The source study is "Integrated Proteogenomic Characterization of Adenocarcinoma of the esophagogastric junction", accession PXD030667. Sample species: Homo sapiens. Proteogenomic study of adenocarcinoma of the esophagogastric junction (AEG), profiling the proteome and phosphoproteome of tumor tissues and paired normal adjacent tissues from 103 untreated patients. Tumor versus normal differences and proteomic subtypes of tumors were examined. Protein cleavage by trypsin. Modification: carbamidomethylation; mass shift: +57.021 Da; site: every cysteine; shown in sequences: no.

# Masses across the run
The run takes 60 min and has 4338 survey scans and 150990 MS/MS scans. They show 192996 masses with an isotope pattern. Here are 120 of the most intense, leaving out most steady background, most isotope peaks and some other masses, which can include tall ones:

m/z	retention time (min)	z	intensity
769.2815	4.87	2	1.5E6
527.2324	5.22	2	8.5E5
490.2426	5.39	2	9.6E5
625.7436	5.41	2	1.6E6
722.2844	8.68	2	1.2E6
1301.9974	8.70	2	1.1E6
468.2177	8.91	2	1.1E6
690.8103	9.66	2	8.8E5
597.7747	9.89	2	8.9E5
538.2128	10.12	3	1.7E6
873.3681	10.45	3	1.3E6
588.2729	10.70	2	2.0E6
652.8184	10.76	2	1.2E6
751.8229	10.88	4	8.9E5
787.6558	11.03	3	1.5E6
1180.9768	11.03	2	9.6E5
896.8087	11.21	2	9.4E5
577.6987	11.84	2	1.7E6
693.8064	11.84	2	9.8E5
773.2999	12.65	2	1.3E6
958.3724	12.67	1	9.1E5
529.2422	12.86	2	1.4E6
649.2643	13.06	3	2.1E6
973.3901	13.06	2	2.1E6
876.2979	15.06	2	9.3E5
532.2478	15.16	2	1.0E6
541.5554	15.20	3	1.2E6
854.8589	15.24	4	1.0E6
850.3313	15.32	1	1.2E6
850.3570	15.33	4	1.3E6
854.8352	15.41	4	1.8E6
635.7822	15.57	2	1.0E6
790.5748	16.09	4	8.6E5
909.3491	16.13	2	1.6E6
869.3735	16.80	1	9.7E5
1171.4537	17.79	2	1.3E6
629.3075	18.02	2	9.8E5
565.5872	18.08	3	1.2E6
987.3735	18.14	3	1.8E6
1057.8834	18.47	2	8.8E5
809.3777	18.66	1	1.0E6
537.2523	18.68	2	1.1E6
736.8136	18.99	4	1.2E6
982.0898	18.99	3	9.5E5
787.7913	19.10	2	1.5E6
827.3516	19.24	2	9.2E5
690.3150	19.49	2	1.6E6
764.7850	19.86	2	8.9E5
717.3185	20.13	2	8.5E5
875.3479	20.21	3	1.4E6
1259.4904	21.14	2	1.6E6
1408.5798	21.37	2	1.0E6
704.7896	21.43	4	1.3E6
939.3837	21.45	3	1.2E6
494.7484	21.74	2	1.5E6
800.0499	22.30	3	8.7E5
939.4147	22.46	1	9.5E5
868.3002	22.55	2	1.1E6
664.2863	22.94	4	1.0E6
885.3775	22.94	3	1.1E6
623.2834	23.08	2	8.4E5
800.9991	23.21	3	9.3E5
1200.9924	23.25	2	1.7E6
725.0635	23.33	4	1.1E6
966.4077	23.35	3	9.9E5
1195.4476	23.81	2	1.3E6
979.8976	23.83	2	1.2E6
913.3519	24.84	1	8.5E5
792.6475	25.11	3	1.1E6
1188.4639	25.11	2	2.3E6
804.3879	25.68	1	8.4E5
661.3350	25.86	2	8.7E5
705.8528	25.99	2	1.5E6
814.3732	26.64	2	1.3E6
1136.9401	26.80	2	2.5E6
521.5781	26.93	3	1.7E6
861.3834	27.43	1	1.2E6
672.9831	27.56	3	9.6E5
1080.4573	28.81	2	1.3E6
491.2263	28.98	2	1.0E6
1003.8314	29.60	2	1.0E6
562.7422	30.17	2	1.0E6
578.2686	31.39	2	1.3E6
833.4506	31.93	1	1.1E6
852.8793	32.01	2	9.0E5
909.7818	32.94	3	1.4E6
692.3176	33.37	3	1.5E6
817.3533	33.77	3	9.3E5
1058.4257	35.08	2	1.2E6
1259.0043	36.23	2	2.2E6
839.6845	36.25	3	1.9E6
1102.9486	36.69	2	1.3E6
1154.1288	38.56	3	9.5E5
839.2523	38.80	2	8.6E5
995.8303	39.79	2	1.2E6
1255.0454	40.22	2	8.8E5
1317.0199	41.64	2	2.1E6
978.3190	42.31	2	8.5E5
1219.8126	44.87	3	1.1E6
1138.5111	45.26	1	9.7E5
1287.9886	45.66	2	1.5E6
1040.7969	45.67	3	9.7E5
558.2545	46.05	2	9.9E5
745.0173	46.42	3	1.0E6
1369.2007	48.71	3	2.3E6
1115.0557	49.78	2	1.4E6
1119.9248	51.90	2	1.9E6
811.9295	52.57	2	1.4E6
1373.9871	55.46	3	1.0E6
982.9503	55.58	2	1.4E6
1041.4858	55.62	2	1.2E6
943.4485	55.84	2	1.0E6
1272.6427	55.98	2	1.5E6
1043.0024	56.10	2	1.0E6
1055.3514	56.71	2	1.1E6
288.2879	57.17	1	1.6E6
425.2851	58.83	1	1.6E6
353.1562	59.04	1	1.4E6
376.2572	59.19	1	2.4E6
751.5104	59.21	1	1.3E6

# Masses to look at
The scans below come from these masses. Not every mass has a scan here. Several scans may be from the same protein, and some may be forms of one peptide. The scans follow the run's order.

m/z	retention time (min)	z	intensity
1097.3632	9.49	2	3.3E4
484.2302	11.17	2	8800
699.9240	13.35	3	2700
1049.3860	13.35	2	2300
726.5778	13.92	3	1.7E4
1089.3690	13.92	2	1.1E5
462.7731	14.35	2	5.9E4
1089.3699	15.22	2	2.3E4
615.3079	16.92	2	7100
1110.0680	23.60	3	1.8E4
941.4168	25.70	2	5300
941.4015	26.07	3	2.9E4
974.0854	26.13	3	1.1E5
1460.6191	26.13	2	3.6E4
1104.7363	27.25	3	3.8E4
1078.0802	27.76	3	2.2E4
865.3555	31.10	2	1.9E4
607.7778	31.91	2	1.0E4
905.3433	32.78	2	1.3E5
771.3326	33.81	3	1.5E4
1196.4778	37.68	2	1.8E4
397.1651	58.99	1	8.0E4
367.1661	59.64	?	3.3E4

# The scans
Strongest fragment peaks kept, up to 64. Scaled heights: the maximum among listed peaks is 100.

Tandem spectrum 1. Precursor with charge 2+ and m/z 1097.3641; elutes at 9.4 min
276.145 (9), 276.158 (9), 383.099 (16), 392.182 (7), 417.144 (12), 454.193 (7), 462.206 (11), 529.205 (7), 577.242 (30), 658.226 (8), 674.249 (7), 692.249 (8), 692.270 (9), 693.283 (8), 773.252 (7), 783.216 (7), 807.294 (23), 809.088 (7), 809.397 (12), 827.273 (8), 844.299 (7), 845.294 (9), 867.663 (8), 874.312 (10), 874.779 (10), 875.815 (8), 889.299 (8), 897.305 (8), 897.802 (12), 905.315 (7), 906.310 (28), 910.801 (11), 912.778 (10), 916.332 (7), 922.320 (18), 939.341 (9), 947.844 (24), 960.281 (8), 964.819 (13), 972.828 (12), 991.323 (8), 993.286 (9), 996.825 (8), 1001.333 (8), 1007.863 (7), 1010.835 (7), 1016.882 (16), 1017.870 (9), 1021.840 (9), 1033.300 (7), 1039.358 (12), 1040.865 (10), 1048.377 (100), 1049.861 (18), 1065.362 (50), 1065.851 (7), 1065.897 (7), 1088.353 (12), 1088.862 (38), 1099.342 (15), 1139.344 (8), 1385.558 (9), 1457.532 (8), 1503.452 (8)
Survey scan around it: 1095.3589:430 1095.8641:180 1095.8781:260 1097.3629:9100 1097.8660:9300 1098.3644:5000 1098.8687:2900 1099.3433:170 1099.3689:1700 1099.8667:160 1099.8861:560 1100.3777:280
Candidate peptides:
* SNT[+79.9663]PM[+15.9949]GDKDDDDDDDADEK [0.75]
* S[+79.9663]NTPM[+15.9949]GDKDDDDDDDADEK [0.15]
The fragments leave the site open.
Source protein: E3 ubiquitin-protein ligase UBR4 (UBR4, Q5T4S7)
Labelled peaks (best match):
383.099: b3
417.144: int. PM[+15.9949]GD
529.205: b5-H3PO4
577.242: y5
692.270: y6
807.294: y7
874.312: y16-CH4SO++
897.305: y16-H2O++
897.802: y16-NH3++
906.310: y16++
910.801: b17-H3PO4++
922.320: y8
947.844: y17-H3PO4++
964.819: y17-CH4SO++
996.825: y17++
1048.377: p-H3PO4++
1065.362: p-CH4SO++
1088.353: p-H2O++

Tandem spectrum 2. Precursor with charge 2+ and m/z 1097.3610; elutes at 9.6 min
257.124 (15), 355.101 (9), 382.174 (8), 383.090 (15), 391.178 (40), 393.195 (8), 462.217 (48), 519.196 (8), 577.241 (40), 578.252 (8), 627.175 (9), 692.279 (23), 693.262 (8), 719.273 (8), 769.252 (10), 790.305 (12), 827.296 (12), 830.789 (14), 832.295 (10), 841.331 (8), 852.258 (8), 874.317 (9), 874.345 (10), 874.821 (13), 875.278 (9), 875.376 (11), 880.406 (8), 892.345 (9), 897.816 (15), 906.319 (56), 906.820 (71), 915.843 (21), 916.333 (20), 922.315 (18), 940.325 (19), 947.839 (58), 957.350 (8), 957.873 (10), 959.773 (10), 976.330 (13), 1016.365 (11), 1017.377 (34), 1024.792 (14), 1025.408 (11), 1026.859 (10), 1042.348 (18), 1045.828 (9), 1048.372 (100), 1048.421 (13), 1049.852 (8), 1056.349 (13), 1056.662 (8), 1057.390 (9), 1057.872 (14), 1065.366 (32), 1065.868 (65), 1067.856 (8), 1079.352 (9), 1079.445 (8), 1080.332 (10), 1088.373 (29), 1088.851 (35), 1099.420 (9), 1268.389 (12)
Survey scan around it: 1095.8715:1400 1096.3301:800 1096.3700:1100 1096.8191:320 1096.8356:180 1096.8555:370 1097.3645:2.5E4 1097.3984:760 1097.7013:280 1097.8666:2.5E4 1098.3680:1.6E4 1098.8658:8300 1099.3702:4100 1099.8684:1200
Candidate peptides:
* SNT[+79.9663]PM[+15.9949]GDKDDDDDDDADEK [0.70]
* S[+79.9663]NTPM[+15.9949]GDKDDDDDDDADEK [0.30]
The fragments leave the site open.
Source protein: E3 ubiquitin-protein ligase UBR4 (UBR4, Q5T4S7)
Labelled peaks (best match):
355.101: a3
382.174: b4-H3PO4
383.090: b3
391.178: y3
462.217: y4
577.241: y5
627.175: b5
692.279: y6
874.317: y16-CH4SO++
874.821: y16-CH4SO++ isotope
897.816: y16-NH3++
906.319: y16++
906.820: y16++ isotope
922.315: y8
947.839: y17-H3PO4++
959.773: b17++
1042.348: b9
1048.372: p-H3PO4++
1065.366: p-CH4SO++
1065.868: p-CH4SO++ isotope
1088.373: p-H2O++
1088.851: p-NH3++

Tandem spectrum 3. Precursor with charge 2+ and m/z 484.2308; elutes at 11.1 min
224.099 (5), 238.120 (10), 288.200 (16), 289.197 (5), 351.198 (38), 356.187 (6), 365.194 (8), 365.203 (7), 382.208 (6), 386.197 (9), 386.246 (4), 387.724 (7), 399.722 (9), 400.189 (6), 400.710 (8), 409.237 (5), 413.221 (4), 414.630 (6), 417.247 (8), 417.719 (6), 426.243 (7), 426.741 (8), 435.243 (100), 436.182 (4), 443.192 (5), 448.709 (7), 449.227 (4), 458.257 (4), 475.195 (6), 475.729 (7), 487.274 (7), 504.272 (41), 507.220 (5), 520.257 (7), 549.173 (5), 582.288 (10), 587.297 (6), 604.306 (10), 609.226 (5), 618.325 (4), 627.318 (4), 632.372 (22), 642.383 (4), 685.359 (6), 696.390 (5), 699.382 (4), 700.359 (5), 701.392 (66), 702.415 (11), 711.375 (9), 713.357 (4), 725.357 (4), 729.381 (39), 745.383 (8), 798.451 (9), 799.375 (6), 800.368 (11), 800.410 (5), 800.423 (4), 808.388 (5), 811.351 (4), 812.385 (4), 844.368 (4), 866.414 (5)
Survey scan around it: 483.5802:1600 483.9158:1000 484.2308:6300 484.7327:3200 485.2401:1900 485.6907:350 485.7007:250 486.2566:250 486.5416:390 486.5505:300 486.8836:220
Candidate peptides:
* APS[+79.9663]KSELR [0.99]
Source protein: E3 ubiquitin-protein ligase UBR4 (UBR4, Q5T4S7)
Labelled peaks:
238.120: b3-H3PO4
288.200: y2
351.198: y6-H3PO4++
399.722: y7-H3PO4++
400.189: y6++
417.247: y3
435.243: p-H3PO4++
448.709: y7++
458.257: int. KSEL
475.729: p-NH3++
504.272: y4
582.288: b6-H3PO4
609.226: int. PS[+79.9663]KSE
632.372: y5
701.392: y6-H3PO4
798.451: y7-H3PO4
799.375: y6

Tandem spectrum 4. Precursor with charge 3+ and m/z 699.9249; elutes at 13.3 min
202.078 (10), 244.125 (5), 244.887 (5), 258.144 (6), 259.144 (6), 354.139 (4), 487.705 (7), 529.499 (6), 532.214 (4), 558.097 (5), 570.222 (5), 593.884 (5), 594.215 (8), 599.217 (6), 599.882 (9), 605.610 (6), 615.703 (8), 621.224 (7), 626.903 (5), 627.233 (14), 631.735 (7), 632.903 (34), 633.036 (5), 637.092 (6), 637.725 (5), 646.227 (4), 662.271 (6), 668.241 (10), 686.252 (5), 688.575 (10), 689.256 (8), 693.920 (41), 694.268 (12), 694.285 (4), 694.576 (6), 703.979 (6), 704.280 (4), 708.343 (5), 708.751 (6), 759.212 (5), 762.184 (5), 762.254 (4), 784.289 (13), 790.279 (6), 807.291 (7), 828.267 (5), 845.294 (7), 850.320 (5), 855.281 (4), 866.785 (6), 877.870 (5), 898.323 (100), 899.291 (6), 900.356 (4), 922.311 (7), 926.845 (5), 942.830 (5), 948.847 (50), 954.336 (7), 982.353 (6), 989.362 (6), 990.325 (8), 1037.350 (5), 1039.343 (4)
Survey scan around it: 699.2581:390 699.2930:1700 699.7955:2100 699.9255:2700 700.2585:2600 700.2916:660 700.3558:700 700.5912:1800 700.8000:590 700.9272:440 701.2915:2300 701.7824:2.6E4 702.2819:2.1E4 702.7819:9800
Candidate peptides:
* SNTPMGDKDDDDDDDADEK [0.90]
Source protein: E3 ubiquitin-protein ligase UBR4 (UBR4, Q5T4S7)
Labelled peaks:
202.078: b2
258.144: y2-H2O
599.217: y16+++
632.903: y17+++
637.725: b12-NH3++
686.252: b7-NH3
689.256: y12-H2O++
693.920: p-H2O+++
784.289: y14++
790.279: y7-NH3
807.291: y7
845.294: b16-H2O++
898.323: y16++
922.311: y8
948.847: y17++
1037.350: y9

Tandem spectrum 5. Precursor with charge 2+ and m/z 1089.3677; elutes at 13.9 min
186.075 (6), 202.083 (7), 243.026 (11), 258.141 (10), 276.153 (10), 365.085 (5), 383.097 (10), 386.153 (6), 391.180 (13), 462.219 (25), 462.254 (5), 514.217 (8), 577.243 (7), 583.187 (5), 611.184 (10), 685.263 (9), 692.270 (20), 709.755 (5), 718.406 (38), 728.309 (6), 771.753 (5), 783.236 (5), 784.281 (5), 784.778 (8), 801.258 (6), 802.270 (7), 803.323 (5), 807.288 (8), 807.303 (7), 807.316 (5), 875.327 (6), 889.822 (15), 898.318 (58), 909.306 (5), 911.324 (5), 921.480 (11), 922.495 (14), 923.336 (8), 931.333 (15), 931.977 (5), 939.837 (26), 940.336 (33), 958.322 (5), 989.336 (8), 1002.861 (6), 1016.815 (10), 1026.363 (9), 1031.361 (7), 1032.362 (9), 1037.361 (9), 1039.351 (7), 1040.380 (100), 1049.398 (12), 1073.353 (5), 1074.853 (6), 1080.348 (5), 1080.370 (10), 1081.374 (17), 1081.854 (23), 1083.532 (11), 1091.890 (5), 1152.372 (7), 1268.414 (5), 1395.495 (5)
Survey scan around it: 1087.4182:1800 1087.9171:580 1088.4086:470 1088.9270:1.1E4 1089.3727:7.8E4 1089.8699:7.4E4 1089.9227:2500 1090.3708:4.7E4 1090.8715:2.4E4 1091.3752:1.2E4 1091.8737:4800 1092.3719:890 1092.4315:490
Compared with scan 4, this peptide measures about 79.97 Da heavier. Shared peaks include scan 4's b2, y7, y9, y14++ and y16++.
Candidate peptides:
* SNT[+79.9663]PMGDKDDDDDDDADEK [0.95]
Source protein: E3 ubiquitin-protein ligase UBR4 (UBR4, Q5T4S7)
Labelled peaks:
202.083: b2
258.141: y2-H2O
276.153: y2
365.085: b3-H2O
383.097: b3
391.180: y3
462.219: y4
577.243: y5
611.184: b5
685.263: b7-H3PO4
692.270: y6
783.236: b7
784.281: y14++
784.778: y14++ isotope
801.258: b14++
807.303: y7
889.822: y16-NH3++
898.318: y16++
911.324: b8
939.837: y17-H3PO4++
940.336: y17-H3PO4++ isotope
1026.363: b9
1037.361: y9
1040.380: p-H3PO4++
1080.370: p-H2O++
1152.372: y10
1395.495: y12

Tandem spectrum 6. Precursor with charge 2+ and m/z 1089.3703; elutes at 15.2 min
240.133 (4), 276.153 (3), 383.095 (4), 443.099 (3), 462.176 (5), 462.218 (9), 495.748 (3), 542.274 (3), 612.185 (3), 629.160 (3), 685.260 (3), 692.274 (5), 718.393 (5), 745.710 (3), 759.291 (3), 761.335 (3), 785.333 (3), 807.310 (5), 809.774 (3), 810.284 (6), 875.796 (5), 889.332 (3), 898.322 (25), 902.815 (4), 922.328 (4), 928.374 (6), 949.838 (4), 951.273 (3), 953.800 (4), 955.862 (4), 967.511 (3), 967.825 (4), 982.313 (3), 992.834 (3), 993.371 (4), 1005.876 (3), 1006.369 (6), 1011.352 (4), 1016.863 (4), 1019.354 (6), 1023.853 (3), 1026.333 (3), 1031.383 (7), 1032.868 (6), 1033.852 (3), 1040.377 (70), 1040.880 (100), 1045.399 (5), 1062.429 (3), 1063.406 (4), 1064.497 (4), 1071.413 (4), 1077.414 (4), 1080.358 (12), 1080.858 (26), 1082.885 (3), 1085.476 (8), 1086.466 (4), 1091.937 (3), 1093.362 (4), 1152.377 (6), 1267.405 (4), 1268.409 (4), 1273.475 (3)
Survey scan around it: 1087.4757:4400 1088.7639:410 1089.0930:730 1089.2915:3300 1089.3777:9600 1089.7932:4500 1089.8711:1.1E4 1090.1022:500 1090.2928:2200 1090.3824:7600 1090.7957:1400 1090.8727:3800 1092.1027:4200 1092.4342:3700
The same precursor as scan 5. A modification may sit on another residue here, which would move the fragments between the two sites. The peaks in common include that scan's b3, y2, y4, y6, y7, y10 and y16++.
Candidate peptides:
* S[+79.9663]NTPMGDKDDDDDDDADEK [0.90]
* SNT[+79.9663]PMGDKDDDDDDDADEK [0.05]
The fragments leave the site open.
Source protein: E3 ubiquitin-protein ligase UBR4 (UBR4, Q5T4S7)
Labelled peaks (best match):
276.153: y2
383.095: b3
462.218: y4
685.260: b7-H3PO4
692.274: y6
807.310: y7
809.774: b15-H3PO4++
889.332: y16-H2O++
898.322: y16++
902.815: b17-H3PO4++
922.328: y8
928.374: b9-H3PO4
1005.876: y18++
1006.369: y18++ isotope
1019.354: y9-H2O
1040.377: p-H3PO4++
1040.880: p-H3PO4++ isotope
1080.358: p-H2O++
1080.858: p-NH3++
1152.377: y10
1267.405: y11
1268.409: y11 isotope
1273.475: b12-H3PO4

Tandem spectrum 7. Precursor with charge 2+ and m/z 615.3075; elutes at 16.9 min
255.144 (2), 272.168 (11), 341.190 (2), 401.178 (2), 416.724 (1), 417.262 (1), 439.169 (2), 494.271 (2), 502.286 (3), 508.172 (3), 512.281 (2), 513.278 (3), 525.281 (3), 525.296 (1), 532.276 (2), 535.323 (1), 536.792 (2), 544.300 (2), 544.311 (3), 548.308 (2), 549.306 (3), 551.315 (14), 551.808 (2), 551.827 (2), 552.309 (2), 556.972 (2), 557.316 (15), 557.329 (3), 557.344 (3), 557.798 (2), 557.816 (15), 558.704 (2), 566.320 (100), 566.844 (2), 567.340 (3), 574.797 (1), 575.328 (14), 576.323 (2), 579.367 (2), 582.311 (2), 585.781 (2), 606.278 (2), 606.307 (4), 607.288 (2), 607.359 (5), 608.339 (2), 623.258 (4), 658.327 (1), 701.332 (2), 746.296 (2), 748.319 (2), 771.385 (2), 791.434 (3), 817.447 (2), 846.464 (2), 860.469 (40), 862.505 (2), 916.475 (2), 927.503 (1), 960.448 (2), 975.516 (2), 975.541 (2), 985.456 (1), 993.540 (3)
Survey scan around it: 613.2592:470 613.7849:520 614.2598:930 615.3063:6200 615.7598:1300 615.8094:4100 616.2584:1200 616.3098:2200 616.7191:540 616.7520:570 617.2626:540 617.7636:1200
Candidate peptides:
* RHVTLPSS[+79.9663]PR [0.90]
Source protein: E3 ubiquitin-protein ligase UBR4 (UBR4, Q5T4S7)
Labelled peaks:
255.144: y2-NH3
272.168: y2
341.190: y3-H3PO4
439.169: y3
525.281: y5-H3PO4
566.320: p-H3PO4++
606.307: p-H2O++
607.359: b5
623.258: y5
860.469: b8-H3PO4
975.541: y9-H3PO4

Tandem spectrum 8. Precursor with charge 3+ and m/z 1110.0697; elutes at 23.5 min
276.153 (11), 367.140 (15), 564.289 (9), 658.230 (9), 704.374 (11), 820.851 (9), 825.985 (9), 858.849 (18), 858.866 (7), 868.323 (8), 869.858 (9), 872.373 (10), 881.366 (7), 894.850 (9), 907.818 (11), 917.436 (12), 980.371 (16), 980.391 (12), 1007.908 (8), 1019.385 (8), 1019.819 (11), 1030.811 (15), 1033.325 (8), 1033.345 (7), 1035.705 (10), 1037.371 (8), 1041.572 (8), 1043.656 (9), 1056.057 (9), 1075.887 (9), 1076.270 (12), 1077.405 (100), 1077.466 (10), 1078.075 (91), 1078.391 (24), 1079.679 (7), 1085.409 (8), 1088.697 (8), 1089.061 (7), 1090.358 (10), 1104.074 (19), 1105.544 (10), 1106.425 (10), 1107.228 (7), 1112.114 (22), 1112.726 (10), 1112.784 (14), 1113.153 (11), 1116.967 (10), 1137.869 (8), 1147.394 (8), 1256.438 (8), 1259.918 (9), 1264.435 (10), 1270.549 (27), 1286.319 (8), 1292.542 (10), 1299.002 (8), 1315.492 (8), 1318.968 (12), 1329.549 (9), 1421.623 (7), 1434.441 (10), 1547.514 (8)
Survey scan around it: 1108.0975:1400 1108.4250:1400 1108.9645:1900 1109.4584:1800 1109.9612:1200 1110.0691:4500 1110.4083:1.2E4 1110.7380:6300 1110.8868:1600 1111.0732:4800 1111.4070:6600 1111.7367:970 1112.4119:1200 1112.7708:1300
Candidate peptides: unassigned

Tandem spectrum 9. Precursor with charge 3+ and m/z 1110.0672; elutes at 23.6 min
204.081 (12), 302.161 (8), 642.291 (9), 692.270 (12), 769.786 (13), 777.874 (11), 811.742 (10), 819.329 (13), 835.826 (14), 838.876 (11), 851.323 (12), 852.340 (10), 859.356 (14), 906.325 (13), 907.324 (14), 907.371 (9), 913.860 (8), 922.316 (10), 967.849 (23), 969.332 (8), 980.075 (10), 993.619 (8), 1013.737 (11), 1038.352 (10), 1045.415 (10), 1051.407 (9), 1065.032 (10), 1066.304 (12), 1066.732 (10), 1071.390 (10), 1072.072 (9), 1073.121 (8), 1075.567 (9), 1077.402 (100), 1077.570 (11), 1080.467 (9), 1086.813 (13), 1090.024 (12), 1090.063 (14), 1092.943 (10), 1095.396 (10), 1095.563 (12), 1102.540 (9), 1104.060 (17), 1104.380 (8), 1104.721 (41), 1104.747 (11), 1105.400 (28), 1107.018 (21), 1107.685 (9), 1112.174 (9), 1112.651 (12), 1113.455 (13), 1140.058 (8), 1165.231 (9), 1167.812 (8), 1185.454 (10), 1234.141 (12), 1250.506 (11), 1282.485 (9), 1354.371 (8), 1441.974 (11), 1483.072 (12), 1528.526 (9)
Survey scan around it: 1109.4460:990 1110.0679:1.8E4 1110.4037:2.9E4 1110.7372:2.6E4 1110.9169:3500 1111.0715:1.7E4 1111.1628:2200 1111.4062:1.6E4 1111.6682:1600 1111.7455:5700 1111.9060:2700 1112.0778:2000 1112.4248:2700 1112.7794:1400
Candidate peptides: unassigned

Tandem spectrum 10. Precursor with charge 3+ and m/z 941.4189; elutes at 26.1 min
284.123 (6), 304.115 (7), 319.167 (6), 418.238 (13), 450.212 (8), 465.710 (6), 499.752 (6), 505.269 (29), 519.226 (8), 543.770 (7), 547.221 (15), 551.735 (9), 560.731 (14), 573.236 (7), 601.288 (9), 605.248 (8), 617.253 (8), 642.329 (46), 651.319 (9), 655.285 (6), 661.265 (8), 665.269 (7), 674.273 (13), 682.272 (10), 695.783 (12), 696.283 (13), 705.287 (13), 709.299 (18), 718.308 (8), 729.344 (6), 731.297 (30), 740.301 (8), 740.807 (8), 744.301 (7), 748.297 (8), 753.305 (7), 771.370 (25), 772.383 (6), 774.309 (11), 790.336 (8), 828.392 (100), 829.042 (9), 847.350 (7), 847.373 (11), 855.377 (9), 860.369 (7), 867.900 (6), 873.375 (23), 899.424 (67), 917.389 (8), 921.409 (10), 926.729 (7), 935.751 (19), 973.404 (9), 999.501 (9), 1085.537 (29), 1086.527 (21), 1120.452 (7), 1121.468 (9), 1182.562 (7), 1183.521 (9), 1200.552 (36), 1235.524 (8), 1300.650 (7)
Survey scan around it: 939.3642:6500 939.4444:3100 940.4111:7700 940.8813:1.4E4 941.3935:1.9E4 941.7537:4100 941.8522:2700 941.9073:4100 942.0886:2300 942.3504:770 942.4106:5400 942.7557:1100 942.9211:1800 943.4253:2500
Candidate peptides:
* TS[-18.0106]PADHGGSVGSESGGSAVDSVAGEHSVSGR [0.25]
* T[-18.0106]SPADHGGSVGSESGGSAVDSVAGEHSVSGR [0.10]
The fragments leave the site open.
Source protein: E3 ubiquitin-protein ligase UBR4 (UBR4, Q5T4S7), if the peptide is right
Labelled peaks (best match):
284.123: int. PAD
319.167: y3
418.238: y4
450.212: y9++
465.710: b11-H2O++
499.752: y10++
505.269: y5
573.236: b6-H2O
617.253: b14-H2O++
642.329: y6
674.273: b16-H2O++
705.287: b8
729.344: y15++
753.305: b18-H2O++
771.370: y7
774.309: b9-H2O
828.392: y8
860.369: b20-H2O++
873.375: b10-H2O
899.424: y9
935.751: p-NH3+++
1085.537: y11
1183.521: y12-NH3
1200.552: y12

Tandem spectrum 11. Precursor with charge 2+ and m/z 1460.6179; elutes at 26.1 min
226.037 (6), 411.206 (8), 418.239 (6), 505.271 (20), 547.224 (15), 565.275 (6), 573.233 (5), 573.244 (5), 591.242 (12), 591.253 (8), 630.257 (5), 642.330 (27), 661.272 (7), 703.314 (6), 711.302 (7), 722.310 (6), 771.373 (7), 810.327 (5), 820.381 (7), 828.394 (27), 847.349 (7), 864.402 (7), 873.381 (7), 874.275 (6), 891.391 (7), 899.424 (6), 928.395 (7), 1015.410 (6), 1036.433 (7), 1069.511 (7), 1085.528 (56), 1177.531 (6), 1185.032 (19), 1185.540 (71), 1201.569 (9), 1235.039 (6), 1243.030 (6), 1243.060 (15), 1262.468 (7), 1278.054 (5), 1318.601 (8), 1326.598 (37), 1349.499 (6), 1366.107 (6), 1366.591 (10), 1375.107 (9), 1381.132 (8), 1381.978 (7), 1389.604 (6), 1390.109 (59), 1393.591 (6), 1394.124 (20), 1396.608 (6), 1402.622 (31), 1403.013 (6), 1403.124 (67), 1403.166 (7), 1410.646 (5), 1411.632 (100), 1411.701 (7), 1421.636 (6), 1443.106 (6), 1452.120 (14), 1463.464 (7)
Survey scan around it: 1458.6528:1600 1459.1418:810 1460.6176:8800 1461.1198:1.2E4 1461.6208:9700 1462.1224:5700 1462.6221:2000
Candidate peptides:
* TS[+79.9663]PADHGGSVGSESGGSAVDSVAGEHSVSGR [0.80]
* T[+79.9663]SPADHGGSVGSESGGSAVDSVAGEHSVSGR [0.10]
The fragments leave the site open.
Source protein: E3 ubiquitin-protein ligase UBR4 (UBR4, Q5T4S7)
Labelled peaks (best match):
418.239: y4
505.271: y5
591.253: b6-H3PO4
642.330: y6
771.373: y7
828.394: y8
891.391: b10-H3PO4
899.424: y9
1085.528: y11
1185.032: y26++
1262.468: b13
1278.054: y28++
1326.598: y29++
1349.499: b14
1411.632: p-H3PO4++

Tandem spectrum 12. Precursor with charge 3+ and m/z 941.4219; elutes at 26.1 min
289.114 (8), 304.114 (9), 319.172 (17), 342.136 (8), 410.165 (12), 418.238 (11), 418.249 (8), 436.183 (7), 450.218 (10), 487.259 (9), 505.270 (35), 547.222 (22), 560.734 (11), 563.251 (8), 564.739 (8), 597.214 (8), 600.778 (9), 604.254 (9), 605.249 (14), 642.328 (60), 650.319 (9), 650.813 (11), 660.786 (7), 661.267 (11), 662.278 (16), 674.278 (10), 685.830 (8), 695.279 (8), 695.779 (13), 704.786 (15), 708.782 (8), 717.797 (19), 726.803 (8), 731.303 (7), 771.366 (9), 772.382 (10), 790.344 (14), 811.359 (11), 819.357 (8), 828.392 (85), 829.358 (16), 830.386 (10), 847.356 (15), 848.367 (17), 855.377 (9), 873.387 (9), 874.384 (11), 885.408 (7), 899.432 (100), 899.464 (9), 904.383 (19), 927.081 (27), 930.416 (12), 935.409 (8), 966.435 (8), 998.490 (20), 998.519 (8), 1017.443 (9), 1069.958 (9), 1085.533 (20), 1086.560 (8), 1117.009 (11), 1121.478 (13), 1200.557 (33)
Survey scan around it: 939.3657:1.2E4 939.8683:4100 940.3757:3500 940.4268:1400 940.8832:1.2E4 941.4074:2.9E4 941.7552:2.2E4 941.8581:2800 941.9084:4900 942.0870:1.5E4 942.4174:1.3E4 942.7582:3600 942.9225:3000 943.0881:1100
Candidate peptides:
* TS[-18.0106]PADHGGSVGSESGGSAVDSVAGEHSVSGR [0.15]
* TSPADHGGS[-18.0106]VGSESGGSAVDSVAGEHSVSGR [0.10]
* T[-18.0106]SPADHGGSVGSESGGSAVDSVAGEHSVSGR [0.05]
The fragments leave the site open.
Source protein: E3 ubiquitin-protein ligase UBR4 (UBR4, Q5T4S7), if the peptide is right
Labelled peaks (best match):
289.114: int. SGGS
304.114: int. SES
319.172: y3
418.238: y4
436.183: b5-H2O
450.218: y9++
487.259: y5-H2O
505.270: y5
600.778: y12++
642.328: y6
650.319: y13++
674.278: b16-H2O++
685.830: y14++
717.797: b17-H2O++
726.803: b17++
771.366: y7
811.359: y8-NH3
828.392: y8
873.387: b10-H2O
885.408: y19-H2O++
899.432: y9
930.416: b11-H2O
935.409: p-H2O+++
966.435: y21++
998.490: y10
1017.443: b12-H2O
1085.533: y11
1200.557: y12

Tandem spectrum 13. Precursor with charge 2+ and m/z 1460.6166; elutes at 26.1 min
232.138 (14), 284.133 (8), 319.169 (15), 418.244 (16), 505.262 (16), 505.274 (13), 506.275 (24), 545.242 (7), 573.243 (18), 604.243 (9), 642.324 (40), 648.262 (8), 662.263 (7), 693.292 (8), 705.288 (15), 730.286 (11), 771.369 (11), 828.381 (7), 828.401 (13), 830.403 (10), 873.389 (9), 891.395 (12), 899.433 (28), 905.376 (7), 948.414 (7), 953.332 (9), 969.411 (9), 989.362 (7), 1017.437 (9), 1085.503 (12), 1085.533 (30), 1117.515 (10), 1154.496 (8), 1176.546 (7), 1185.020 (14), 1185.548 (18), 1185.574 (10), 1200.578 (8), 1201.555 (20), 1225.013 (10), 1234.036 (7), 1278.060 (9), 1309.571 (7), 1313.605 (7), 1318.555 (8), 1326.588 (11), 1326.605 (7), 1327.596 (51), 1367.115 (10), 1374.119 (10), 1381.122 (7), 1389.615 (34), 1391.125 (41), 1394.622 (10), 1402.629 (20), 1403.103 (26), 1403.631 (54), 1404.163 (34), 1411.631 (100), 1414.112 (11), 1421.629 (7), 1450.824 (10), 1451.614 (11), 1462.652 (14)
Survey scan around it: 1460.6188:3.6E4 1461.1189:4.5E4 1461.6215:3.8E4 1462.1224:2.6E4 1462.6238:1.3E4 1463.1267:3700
Candidate peptides:
* TS[+79.9663]PADHGGSVGSESGGSAVDSVAGEHSVSGR [0.85]
* T[+79.9663]SPADHGGSVGSESGGSAVDSVAGEHSVSGR [0.10]
The fragments leave the site open.
Source protein: E3 ubiquitin-protein ligase UBR4 (UBR4, Q5T4S7)
Labelled peaks (best match):
232.138: y2
319.169: y3
418.244: y4
505.274: y5
642.324: y6
648.262: b7-H3PO4
705.288: b8-H3PO4
771.369: y7
828.401: y8
891.395: b10-H3PO4
899.433: y9
948.414: b11-H3PO4
989.362: b10
1085.533: y11
1176.546: y26-NH3++
1185.020: y26++
1200.578: y12
1234.036: y27-NH3++
1278.060: y28++
1326.605: y29++
1411.631: p-H3PO4++
1451.614: p-H2O++

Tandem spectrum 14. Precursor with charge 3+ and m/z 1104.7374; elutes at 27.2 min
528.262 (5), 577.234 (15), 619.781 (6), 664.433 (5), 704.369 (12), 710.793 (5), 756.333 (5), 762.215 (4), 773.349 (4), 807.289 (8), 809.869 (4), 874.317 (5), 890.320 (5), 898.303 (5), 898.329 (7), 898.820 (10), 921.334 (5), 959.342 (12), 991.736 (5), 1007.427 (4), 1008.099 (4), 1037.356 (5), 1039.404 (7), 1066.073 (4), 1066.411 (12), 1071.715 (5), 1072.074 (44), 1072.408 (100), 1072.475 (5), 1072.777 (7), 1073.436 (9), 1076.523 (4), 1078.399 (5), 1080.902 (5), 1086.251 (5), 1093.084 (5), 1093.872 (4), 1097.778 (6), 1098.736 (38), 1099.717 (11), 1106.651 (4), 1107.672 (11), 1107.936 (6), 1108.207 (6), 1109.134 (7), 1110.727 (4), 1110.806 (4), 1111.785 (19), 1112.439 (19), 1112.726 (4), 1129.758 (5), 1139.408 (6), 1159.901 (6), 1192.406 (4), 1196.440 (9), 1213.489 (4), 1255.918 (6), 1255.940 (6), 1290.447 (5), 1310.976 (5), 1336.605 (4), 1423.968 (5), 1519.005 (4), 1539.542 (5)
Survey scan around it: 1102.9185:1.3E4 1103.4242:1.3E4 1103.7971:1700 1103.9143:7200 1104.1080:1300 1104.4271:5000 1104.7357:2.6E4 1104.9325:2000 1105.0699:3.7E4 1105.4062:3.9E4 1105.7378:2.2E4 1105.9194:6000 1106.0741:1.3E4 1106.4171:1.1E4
Compared with scan 5, this peptide measures about 1134.47 Da heavier. Recurring here: that scan's y7, y9 and y16++.
Candidate peptides:
* HVTLPSS[+79.9663]PRS[+79.9663]NT[+79.9663]PMGDKDDDDDDDADEK [0.50]
Source protein: E3 ubiquitin-protein ligase UBR4 (UBR4, Q5T4S7), if the peptide is right
Labelled peaks:
528.262: b9++
619.781: b11-H3PO4++
704.369: b7-H3PO4
807.289: y7
898.329: y16++
959.342: b16++
1037.356: y9
1072.074: p-H3PO4+++
1072.408: b18-NH3++
1080.902: b18++
1098.736: p-H2O+++
1255.940: y21++
1290.447: y22-H3PO4++
1310.976: b22++
1519.005: b26++

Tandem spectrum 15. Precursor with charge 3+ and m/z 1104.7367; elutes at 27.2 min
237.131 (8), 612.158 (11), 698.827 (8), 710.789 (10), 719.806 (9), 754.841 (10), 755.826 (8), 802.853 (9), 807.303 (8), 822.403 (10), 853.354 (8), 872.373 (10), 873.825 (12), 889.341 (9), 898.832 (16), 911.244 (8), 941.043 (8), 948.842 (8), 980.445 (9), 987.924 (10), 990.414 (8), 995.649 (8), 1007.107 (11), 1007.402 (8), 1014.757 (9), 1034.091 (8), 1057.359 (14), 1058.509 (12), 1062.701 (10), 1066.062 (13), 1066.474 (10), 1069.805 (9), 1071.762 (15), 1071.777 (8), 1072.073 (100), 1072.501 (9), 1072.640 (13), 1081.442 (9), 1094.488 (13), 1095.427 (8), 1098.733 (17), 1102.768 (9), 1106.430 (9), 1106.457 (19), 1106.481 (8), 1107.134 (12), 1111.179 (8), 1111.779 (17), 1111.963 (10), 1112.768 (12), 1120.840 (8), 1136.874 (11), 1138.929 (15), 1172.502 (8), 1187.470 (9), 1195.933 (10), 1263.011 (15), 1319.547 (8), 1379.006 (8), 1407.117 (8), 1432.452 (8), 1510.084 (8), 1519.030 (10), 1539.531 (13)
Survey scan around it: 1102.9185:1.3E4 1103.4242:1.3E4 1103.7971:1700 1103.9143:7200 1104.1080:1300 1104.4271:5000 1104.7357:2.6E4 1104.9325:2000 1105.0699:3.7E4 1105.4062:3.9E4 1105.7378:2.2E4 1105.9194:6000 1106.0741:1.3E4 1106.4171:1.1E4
Candidate peptides: none found

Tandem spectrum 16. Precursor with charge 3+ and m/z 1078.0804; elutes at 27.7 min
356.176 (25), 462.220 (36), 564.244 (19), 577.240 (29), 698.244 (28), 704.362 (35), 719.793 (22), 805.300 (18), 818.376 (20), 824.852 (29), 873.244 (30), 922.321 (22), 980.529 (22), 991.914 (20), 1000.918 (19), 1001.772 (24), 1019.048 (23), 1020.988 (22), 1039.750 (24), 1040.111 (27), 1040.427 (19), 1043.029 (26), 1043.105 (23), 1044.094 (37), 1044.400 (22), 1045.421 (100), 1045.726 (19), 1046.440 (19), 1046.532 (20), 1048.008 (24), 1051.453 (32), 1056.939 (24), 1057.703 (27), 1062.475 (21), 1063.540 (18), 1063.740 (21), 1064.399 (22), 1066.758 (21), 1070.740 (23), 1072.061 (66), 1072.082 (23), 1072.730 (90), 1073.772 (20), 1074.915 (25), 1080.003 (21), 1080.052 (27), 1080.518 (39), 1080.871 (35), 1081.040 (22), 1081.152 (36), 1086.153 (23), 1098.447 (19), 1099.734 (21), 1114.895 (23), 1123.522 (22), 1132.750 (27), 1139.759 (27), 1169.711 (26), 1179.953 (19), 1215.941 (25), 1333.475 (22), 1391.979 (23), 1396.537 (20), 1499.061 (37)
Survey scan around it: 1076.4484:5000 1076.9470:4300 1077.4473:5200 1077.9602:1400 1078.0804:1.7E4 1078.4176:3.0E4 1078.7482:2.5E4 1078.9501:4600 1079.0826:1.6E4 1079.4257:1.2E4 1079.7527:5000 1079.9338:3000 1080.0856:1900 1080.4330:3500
Candidate peptides:
* HVTLPSS[+79.9663]PRSNT[+79.9663]PMGDKDDDDDDDADEK [0.30]
* HVTLPSS[+79.9663]PRS[+79.9663]NTPMGDKDDDDDDDADEK [0.15]
The fragments leave the site open.
Source protein: E3 ubiquitin-protein ligase UBR4 (UBR4, Q5T4S7), if the peptide is right
Labelled peaks (best match):
462.220: y4
577.240: y5
698.244: y12++
704.362: b7-H3PO4
922.321: y8
1045.421: p-H3PO4+++
1072.082: p-H2O+++
1080.871: y19-NH3++
1098.447: b19++
1215.941: y21++

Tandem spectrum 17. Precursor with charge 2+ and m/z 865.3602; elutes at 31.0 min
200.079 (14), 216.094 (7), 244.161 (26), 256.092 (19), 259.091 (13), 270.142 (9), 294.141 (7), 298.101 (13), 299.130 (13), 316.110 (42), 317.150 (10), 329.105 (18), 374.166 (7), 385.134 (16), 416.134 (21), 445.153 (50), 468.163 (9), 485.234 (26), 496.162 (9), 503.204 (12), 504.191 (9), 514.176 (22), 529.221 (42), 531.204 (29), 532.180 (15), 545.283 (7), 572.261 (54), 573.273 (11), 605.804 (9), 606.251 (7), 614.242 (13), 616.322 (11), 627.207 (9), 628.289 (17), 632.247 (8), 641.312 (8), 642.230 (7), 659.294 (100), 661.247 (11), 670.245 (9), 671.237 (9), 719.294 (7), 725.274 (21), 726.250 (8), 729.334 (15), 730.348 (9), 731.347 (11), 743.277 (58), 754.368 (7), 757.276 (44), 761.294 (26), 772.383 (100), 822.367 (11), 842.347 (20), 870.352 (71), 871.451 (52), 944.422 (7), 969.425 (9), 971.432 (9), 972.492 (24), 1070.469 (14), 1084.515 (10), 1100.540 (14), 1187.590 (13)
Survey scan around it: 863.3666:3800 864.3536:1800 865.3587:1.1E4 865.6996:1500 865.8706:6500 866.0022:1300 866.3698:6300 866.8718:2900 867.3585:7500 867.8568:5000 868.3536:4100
Candidate peptides:
* [+42.0106]-SEGESQTVLSSGS[+79.9663]DPK [0.90]
* [+42.0106]-SEGESQTVLSS[+79.9663]GSDPK [0.05]
The fragments leave the site open.
Source protein: Nuclear receptor-binding protein (NRBP1, Q9UHY1)
Labelled peaks (best match):
216.094: int. SQ
244.161: y2
259.091: b2
298.101: b3-H2O
316.110: b3
445.153: b4
485.234: y5-H3PO4
504.191: a5
514.176: b5-H2O
532.180: b5
572.261: y6-H3PO4
642.230: b6-H2O
659.294: y7-H3PO4
670.245: y6
743.277: b7-H2O
757.276: y7
761.294: b7
772.383: y8-H3PO4
842.347: b8-H2O
870.352: y8
871.451: y9-H3PO4
969.425: y9
972.492: y10-H3PO4
1070.469: y10
1100.540: y11-H3PO4
1187.590: y12-H3PO4

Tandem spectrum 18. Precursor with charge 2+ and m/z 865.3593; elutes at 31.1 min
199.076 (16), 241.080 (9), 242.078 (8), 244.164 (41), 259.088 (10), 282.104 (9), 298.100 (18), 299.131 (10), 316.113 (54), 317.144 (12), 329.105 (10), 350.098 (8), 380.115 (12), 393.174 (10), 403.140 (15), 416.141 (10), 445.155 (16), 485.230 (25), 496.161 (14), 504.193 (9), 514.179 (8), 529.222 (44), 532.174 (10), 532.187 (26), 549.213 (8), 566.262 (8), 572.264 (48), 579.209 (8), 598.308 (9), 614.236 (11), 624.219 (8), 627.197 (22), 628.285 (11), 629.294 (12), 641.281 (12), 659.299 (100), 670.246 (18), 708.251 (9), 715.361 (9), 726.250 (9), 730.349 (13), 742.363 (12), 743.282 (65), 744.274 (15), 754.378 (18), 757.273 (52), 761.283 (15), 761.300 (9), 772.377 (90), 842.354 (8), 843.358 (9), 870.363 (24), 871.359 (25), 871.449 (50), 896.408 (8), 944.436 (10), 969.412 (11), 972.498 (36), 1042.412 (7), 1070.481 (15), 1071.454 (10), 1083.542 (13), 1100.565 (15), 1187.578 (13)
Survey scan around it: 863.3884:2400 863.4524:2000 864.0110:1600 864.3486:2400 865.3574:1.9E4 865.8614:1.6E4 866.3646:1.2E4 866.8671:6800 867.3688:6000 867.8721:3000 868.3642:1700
Same precursor as scan 17 and at about the same time. Recurring here: that scan's b5, b7, y2, y6, y7, y8, y9 and y10.
Candidate peptides:
* [+42.0106]-SEGESQTVLSSGS[+79.9663]DPK [0.95]
* [+42.0106]-SEGESQTVLSS[+79.9663]GSDPK [0.05]
The fragments leave the site open.
Source protein: Nuclear receptor-binding protein (NRBP1, Q9UHY1)
Labelled peaks (best match):
241.080: b2-H2O
244.164: y2
259.088: b2
298.100: b3-H2O
316.113: b3
317.144: int. SQT
445.155: b4
485.230: y5-H3PO4
504.193: a5
514.179: b5-H2O
532.187: b5
572.264: y6-H3PO4
659.299: y7-H3PO4
670.246: y6
743.282: b7-H2O
744.274: b7-NH3
757.273: y7
761.300: b7
772.377: y8-H3PO4
842.354: b8-H2O
843.358: b8-H2O isotope
870.363: y8
871.359: y8 isotope
871.449: y9-H3PO4
969.412: y9
972.498: y10-H3PO4
1070.481: y10
1100.565: y11-H3PO4
1187.578: y12-H3PO4

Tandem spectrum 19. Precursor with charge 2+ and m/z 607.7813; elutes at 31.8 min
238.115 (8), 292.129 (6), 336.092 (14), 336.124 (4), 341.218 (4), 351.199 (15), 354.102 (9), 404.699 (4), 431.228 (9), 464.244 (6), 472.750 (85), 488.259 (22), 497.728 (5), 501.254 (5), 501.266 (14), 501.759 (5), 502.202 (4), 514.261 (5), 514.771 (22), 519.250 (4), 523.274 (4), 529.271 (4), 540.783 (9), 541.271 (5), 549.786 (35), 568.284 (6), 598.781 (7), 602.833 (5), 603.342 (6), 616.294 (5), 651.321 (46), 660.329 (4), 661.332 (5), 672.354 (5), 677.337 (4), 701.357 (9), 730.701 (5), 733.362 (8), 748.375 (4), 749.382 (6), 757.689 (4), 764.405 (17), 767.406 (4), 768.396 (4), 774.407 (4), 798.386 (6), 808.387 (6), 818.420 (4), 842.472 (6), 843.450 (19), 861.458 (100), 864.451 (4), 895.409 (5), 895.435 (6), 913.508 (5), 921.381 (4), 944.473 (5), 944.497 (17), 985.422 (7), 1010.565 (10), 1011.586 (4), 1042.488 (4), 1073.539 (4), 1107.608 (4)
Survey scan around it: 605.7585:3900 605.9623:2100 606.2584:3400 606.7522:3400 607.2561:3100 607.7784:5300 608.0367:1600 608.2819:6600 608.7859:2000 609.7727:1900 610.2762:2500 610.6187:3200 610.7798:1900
Candidate peptides:
* ATT[+79.9663]PLYHGFK [0.99]
Source protein: E3 ubiquitin-protein ligase UBR4 (UBR4, Q5T4S7)
Labelled peaks:
336.092: b3-H2O
351.199: y3
354.102: b3
431.228: y7++
472.750: y8-H3PO4++
488.259: y4
523.274: y9-H3PO4++
568.284: int. PLYHG
598.781: p-H2O++
651.321: y5
764.405: y6
861.458: y7
921.381: b8
944.497: y8-H3PO4

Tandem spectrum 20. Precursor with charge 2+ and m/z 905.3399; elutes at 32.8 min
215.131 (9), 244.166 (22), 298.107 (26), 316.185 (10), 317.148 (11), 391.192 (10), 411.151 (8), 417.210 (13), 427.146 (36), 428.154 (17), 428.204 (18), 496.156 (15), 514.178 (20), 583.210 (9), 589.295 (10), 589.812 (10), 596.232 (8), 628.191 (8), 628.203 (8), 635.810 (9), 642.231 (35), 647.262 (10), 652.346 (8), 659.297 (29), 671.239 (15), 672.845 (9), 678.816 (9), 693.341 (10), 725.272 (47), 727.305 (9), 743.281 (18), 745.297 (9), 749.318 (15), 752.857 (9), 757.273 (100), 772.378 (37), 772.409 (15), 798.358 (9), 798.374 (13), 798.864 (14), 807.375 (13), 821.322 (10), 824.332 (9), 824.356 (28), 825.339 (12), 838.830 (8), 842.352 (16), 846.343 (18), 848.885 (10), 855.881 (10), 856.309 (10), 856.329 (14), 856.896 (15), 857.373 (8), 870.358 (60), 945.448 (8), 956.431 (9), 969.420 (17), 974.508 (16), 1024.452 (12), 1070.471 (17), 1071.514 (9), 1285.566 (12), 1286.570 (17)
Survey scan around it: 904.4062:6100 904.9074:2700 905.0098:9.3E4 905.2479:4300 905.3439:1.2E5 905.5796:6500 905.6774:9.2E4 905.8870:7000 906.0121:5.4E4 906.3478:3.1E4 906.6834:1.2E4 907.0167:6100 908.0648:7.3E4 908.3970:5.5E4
Against scan 17, this peptide measures about 79.96 Da heavier. Recurring here: scan 17's y2, y7, y8, y9 and y10.
Candidate peptides:
* [+42.0106]-S[+79.9663]EGESQTVLSSGS[+79.9663]DPK [0.95]
Source protein: Nuclear receptor-binding protein (NRBP1, Q9UHY1)
Labelled peaks:
244.166: y2
427.146: b4-H3PO4
514.178: b5-H3PO4
583.210: y5
642.231: b6-H3PO4
659.297: y7-H3PO4
727.305: y14-H2O++
743.281: b7-H3PO4
757.273: y7
772.378: y8-H3PO4
842.352: b8-H3PO4
870.358: y8
969.420: y9
1070.471: y10
1285.566: y12
1286.570: y12 isotope

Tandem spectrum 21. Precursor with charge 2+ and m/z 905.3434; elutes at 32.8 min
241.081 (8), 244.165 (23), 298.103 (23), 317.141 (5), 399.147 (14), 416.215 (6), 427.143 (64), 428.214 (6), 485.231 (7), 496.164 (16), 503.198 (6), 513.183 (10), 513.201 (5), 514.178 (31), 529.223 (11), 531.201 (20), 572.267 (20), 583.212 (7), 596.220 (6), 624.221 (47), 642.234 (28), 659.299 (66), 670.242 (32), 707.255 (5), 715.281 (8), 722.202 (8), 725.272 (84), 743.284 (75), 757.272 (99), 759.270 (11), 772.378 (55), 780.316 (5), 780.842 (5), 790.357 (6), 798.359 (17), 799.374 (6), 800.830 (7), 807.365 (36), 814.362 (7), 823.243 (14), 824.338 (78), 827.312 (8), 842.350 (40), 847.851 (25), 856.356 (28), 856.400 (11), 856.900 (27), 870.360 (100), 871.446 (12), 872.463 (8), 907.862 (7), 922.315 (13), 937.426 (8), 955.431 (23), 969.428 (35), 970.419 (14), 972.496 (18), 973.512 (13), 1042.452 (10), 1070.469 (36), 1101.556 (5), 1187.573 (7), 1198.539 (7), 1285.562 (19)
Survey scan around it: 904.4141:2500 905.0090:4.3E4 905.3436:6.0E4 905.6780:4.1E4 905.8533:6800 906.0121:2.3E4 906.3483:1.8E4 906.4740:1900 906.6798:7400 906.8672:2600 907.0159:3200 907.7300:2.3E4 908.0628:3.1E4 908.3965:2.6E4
The same precursor as scan 20 and at about the same time. Shared peaks include that scan's y2, y5, y7, y8, y9, y10 and y12.
Candidate peptides:
* [+42.0106]-S[+79.9663]EGESQTVLSSGS[+79.9663]DPK [0.98]
Source protein: Nuclear receptor-binding protein (NRBP1, Q9UHY1)
Labelled peaks:
241.081: b2-H3PO4
244.165: y2
298.103: b3-H3PO4
416.215: int. SQTV
427.143: b4-H3PO4
428.214: y4-H3PO4
485.231: y5-H3PO4
514.178: b5-H3PO4
572.267: y6-H3PO4
583.212: y5
642.234: b6-H3PO4
659.299: y7-H3PO4
670.242: y6
722.202: b6-H2O
743.284: b7-H3PO4
757.272: y7
772.378: y8-H3PO4
800.830: y15++
823.243: b7-H2O
842.350: b8-H3PO4
856.356: p-H3PO4++
870.360: y8
871.446: y9-H3PO4
922.315: b8-H2O
955.431: b9-H3PO4
969.428: y9
972.496: y10-H3PO4
1042.452: b10-H3PO4
1070.469: y10
1187.573: y12-H3PO4
1198.539: y11
1285.562: y12

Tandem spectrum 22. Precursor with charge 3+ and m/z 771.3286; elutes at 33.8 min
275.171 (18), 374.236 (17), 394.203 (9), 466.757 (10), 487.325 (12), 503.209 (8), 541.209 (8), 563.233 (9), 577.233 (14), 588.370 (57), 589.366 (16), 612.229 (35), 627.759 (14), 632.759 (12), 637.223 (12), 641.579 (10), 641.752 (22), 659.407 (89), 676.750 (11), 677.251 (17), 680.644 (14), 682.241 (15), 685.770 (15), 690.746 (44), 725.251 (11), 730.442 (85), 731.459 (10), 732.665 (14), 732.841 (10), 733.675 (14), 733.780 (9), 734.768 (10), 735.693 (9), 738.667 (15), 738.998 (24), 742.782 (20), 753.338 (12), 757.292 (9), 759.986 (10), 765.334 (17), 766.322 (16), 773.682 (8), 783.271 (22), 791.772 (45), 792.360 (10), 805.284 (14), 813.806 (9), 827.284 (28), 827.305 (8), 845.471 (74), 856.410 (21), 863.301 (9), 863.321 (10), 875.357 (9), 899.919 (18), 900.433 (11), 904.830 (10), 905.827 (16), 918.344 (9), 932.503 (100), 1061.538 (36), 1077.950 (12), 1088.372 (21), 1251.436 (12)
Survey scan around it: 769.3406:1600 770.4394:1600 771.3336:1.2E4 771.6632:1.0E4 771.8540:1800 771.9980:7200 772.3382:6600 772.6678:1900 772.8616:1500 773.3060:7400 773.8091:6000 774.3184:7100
Candidate peptides:
* TGS[+79.9663]TSSKEDDYESDAATIVQK [0.35]
* T[+79.9663]GSTSSKEDDYESDAATIVQK [0.30]
* TGSTS[+79.9663]SKEDDYESDAATIVQK [0.15]
* TGST[+79.9663]SSKEDDYESDAATIVQK [0.15]
The fragments leave the site open.
Source protein: E3 ubiquitin-protein ligase UBR4 (UBR4, Q5T4S7)
Labelled peaks (best match):
275.171: y2
374.236: y3
466.757: y9++
487.325: y4
503.209: b6-H3PO4
577.233: b11-H3PO4++
588.370: y5
641.752: b12-H3PO4++
659.407: y6
682.241: b12-NH3++
690.746: b12++
725.251: b13-H2O++
730.442: y7
738.667: p-H3PO4+++
738.998: p-H3PO4+++ isotope
742.782: b14-H3PO4++
765.334: p-H2O+++
783.271: b14-NH3++
791.772: b14++
792.360: y14++
827.284: b15++
845.471: y8
856.410: y15++
899.919: y16++
904.830: b17-NH3++
932.503: y9
1061.538: y10
1088.372: b10
1251.436: b11

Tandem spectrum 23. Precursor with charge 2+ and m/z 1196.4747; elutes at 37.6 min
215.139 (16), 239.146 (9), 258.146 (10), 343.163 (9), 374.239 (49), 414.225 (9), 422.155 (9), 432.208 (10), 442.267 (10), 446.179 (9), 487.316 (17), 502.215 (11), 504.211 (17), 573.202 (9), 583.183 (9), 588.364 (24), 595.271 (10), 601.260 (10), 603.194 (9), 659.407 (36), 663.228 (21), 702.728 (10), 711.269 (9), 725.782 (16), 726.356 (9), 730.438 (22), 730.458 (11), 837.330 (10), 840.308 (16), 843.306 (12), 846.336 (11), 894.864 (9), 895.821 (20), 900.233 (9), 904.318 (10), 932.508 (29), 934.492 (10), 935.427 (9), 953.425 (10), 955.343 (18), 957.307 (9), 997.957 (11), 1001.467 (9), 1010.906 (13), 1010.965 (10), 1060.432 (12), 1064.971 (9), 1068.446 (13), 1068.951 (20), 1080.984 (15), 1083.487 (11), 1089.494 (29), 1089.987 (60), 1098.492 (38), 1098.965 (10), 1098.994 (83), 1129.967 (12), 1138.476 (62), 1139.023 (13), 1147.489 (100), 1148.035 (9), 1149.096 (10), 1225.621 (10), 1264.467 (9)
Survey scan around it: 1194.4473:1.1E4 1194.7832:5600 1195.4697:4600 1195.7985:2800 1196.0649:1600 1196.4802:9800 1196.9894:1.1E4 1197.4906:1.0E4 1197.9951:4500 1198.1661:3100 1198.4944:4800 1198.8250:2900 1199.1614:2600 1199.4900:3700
Candidate peptides:
* TGSTS[+79.9663]S[+79.9663]KEDDYESDAATIVQK [0.20]
* TGS[+79.9663]TSS[+79.9663]KEDDYESDAATIVQK [0.15]
* T[+79.9663]GSTSS[+79.9663]KEDDYESDAATIVQK [0.15]
* T[+79.9663]GSTS[+79.9663]SKEDDYESDAATIVQK [0.10]
The fragments leave the site open.
Source protein: E3 ubiquitin-protein ligase UBR4 (UBR4, Q5T4S7), if the peptide is right
Labelled peaks (best match):
258.146: y2-NH3
374.239: y3
487.316: y4
583.183: b6-H3PO4
588.364: y5
659.407: y6
711.269: b7-H3PO4
730.438: y7
840.308: b8-H3PO4
904.318: b17-H3PO4++
932.508: y9
955.343: b9-H3PO4
1068.446: y19-H3PO4++
1068.951: y19-H3PO4++ isotope
1147.489: p-H3PO4++

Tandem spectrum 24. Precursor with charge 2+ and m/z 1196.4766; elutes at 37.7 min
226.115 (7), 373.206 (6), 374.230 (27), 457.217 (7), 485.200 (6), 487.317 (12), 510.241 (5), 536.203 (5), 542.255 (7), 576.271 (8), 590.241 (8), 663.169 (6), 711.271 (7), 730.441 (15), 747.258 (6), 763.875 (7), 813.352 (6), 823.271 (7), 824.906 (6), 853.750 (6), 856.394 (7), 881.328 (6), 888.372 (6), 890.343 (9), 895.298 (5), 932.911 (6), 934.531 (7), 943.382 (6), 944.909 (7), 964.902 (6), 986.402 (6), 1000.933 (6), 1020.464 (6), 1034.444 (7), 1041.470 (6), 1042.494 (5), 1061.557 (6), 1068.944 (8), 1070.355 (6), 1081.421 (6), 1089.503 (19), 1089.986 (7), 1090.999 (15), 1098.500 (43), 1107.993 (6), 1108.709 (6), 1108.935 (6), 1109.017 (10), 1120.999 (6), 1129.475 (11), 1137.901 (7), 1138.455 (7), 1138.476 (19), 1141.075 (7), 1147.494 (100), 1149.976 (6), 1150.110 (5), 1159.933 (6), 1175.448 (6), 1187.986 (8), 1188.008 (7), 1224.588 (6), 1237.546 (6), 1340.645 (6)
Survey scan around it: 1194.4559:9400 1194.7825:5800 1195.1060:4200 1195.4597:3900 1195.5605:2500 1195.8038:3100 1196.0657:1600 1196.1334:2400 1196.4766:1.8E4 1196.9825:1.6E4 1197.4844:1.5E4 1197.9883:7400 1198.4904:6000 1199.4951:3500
Candidate peptides:
* T[+79.9663]GSTSS[+79.9663]KEDDYESDAATIVQK [0.25]
* T[+79.9663]GSTS[+79.9663]SKEDDYESDAATIVQK [0.20]
* T[+79.9663]GS[+79.9663]TSSKEDDYESDAATIVQK [0.20]
* T[+79.9663]GST[+79.9663]SSKEDDYESDAATIVQK [0.10]
The fragments leave the site open.
Source protein: E3 ubiquitin-protein ligase UBR4 (UBR4, Q5T4S7), if the peptide is right
Labelled peaks (best match):
374.230: y3
487.317: y4
711.271: b7-H3PO4
730.441: y7
856.394: y15++
1061.557: y10
1068.944: y19-NH3++
1070.355: b10-H3PO4
1147.494: p-H3PO4++
1187.986: p-NH3++
1224.588: y11

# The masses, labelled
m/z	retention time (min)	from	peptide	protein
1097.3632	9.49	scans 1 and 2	SNT[+79.9663]PM[+15.9949]GDKDDDDDDDADEK (site uncertain)	UBR4
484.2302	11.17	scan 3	APS[+79.9663]KSELR	UBR4
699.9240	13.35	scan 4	SNTPMGDKDDDDDDDADEK	UBR4
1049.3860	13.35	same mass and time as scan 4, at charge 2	SNTPMGDKDDDDDDDADEK	UBR4
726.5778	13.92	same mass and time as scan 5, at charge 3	SNT[+79.9663]PMGDKDDDDDDDADEK	UBR4
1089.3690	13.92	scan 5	SNT[+79.9663]PMGDKDDDDDDDADEK	UBR4
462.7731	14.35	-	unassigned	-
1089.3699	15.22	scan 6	S[+79.9663]NTPMGDKDDDDDDDADEK (site uncertain)	UBR4
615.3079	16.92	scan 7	RHVTLPSS[+79.9663]PR	UBR4
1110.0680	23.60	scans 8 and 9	unassigned	-
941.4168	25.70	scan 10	TS[-18.0106]PADHGGSVGSESGGSAVDSVAGEHSVSGR (only a guess)	UBR4, if the peptide is right
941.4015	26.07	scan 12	TS[-18.0106]PADHGGSVGSESGGSAVDSVAGEHSVSGR (only a guess)	UBR4, if the peptide is right
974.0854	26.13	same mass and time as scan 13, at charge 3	TS[+79.9663]PADHGGSVGSESGGSAVDSVAGEHSVSGR (site uncertain)	UBR4
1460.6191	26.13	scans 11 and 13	TS[+79.9663]PADHGGSVGSESGGSAVDSVAGEHSVSGR (site uncertain)	UBR4
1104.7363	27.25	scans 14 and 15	HVTLPSS[+79.9663]PRS[+79.9663]NT[+79.9663]PMGDKDDDDDDDADEK (uncertain)	UBR4, if the peptide is right
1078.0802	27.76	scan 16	HVTLPSS[+79.9663]PRSNT[+79.9663]PMGDKDDDDDDDADEK (only a guess)	UBR4, if the peptide is right
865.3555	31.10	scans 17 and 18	[+42.0106]-SEGESQTVLSSGS[+79.9663]DPK (site uncertain)	NRBP1
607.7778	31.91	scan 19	ATT[+79.9663]PLYHGFK	UBR4
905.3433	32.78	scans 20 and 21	[+42.0106]-S[+79.9663]EGESQTVLSSGS[+79.9663]DPK	NRBP1
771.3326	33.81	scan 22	TGS[+79.9663]TSSKEDDYESDAATIVQK (site uncertain)	UBR4
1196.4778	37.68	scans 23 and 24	T[+79.9663]GSTSS[+79.9663]KEDDYESDAATIVQK (only a guess)	UBR4, if the peptide is right
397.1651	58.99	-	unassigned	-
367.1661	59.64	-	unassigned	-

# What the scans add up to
- Scans 1, 2, 3, 4, 5, 6, 7, 11, 13, 19 and 22: 6 peptides of E3 ubiquitin-protein ligase UBR4 (UBR4, Q5T4S7). These scans cover residues 360-380, 903-912, 2712-2740, 2884-2914 and 4086-4093 of its 5183 residues. Scans 10, 12, 14, 16, 23 and 24 may belong here too.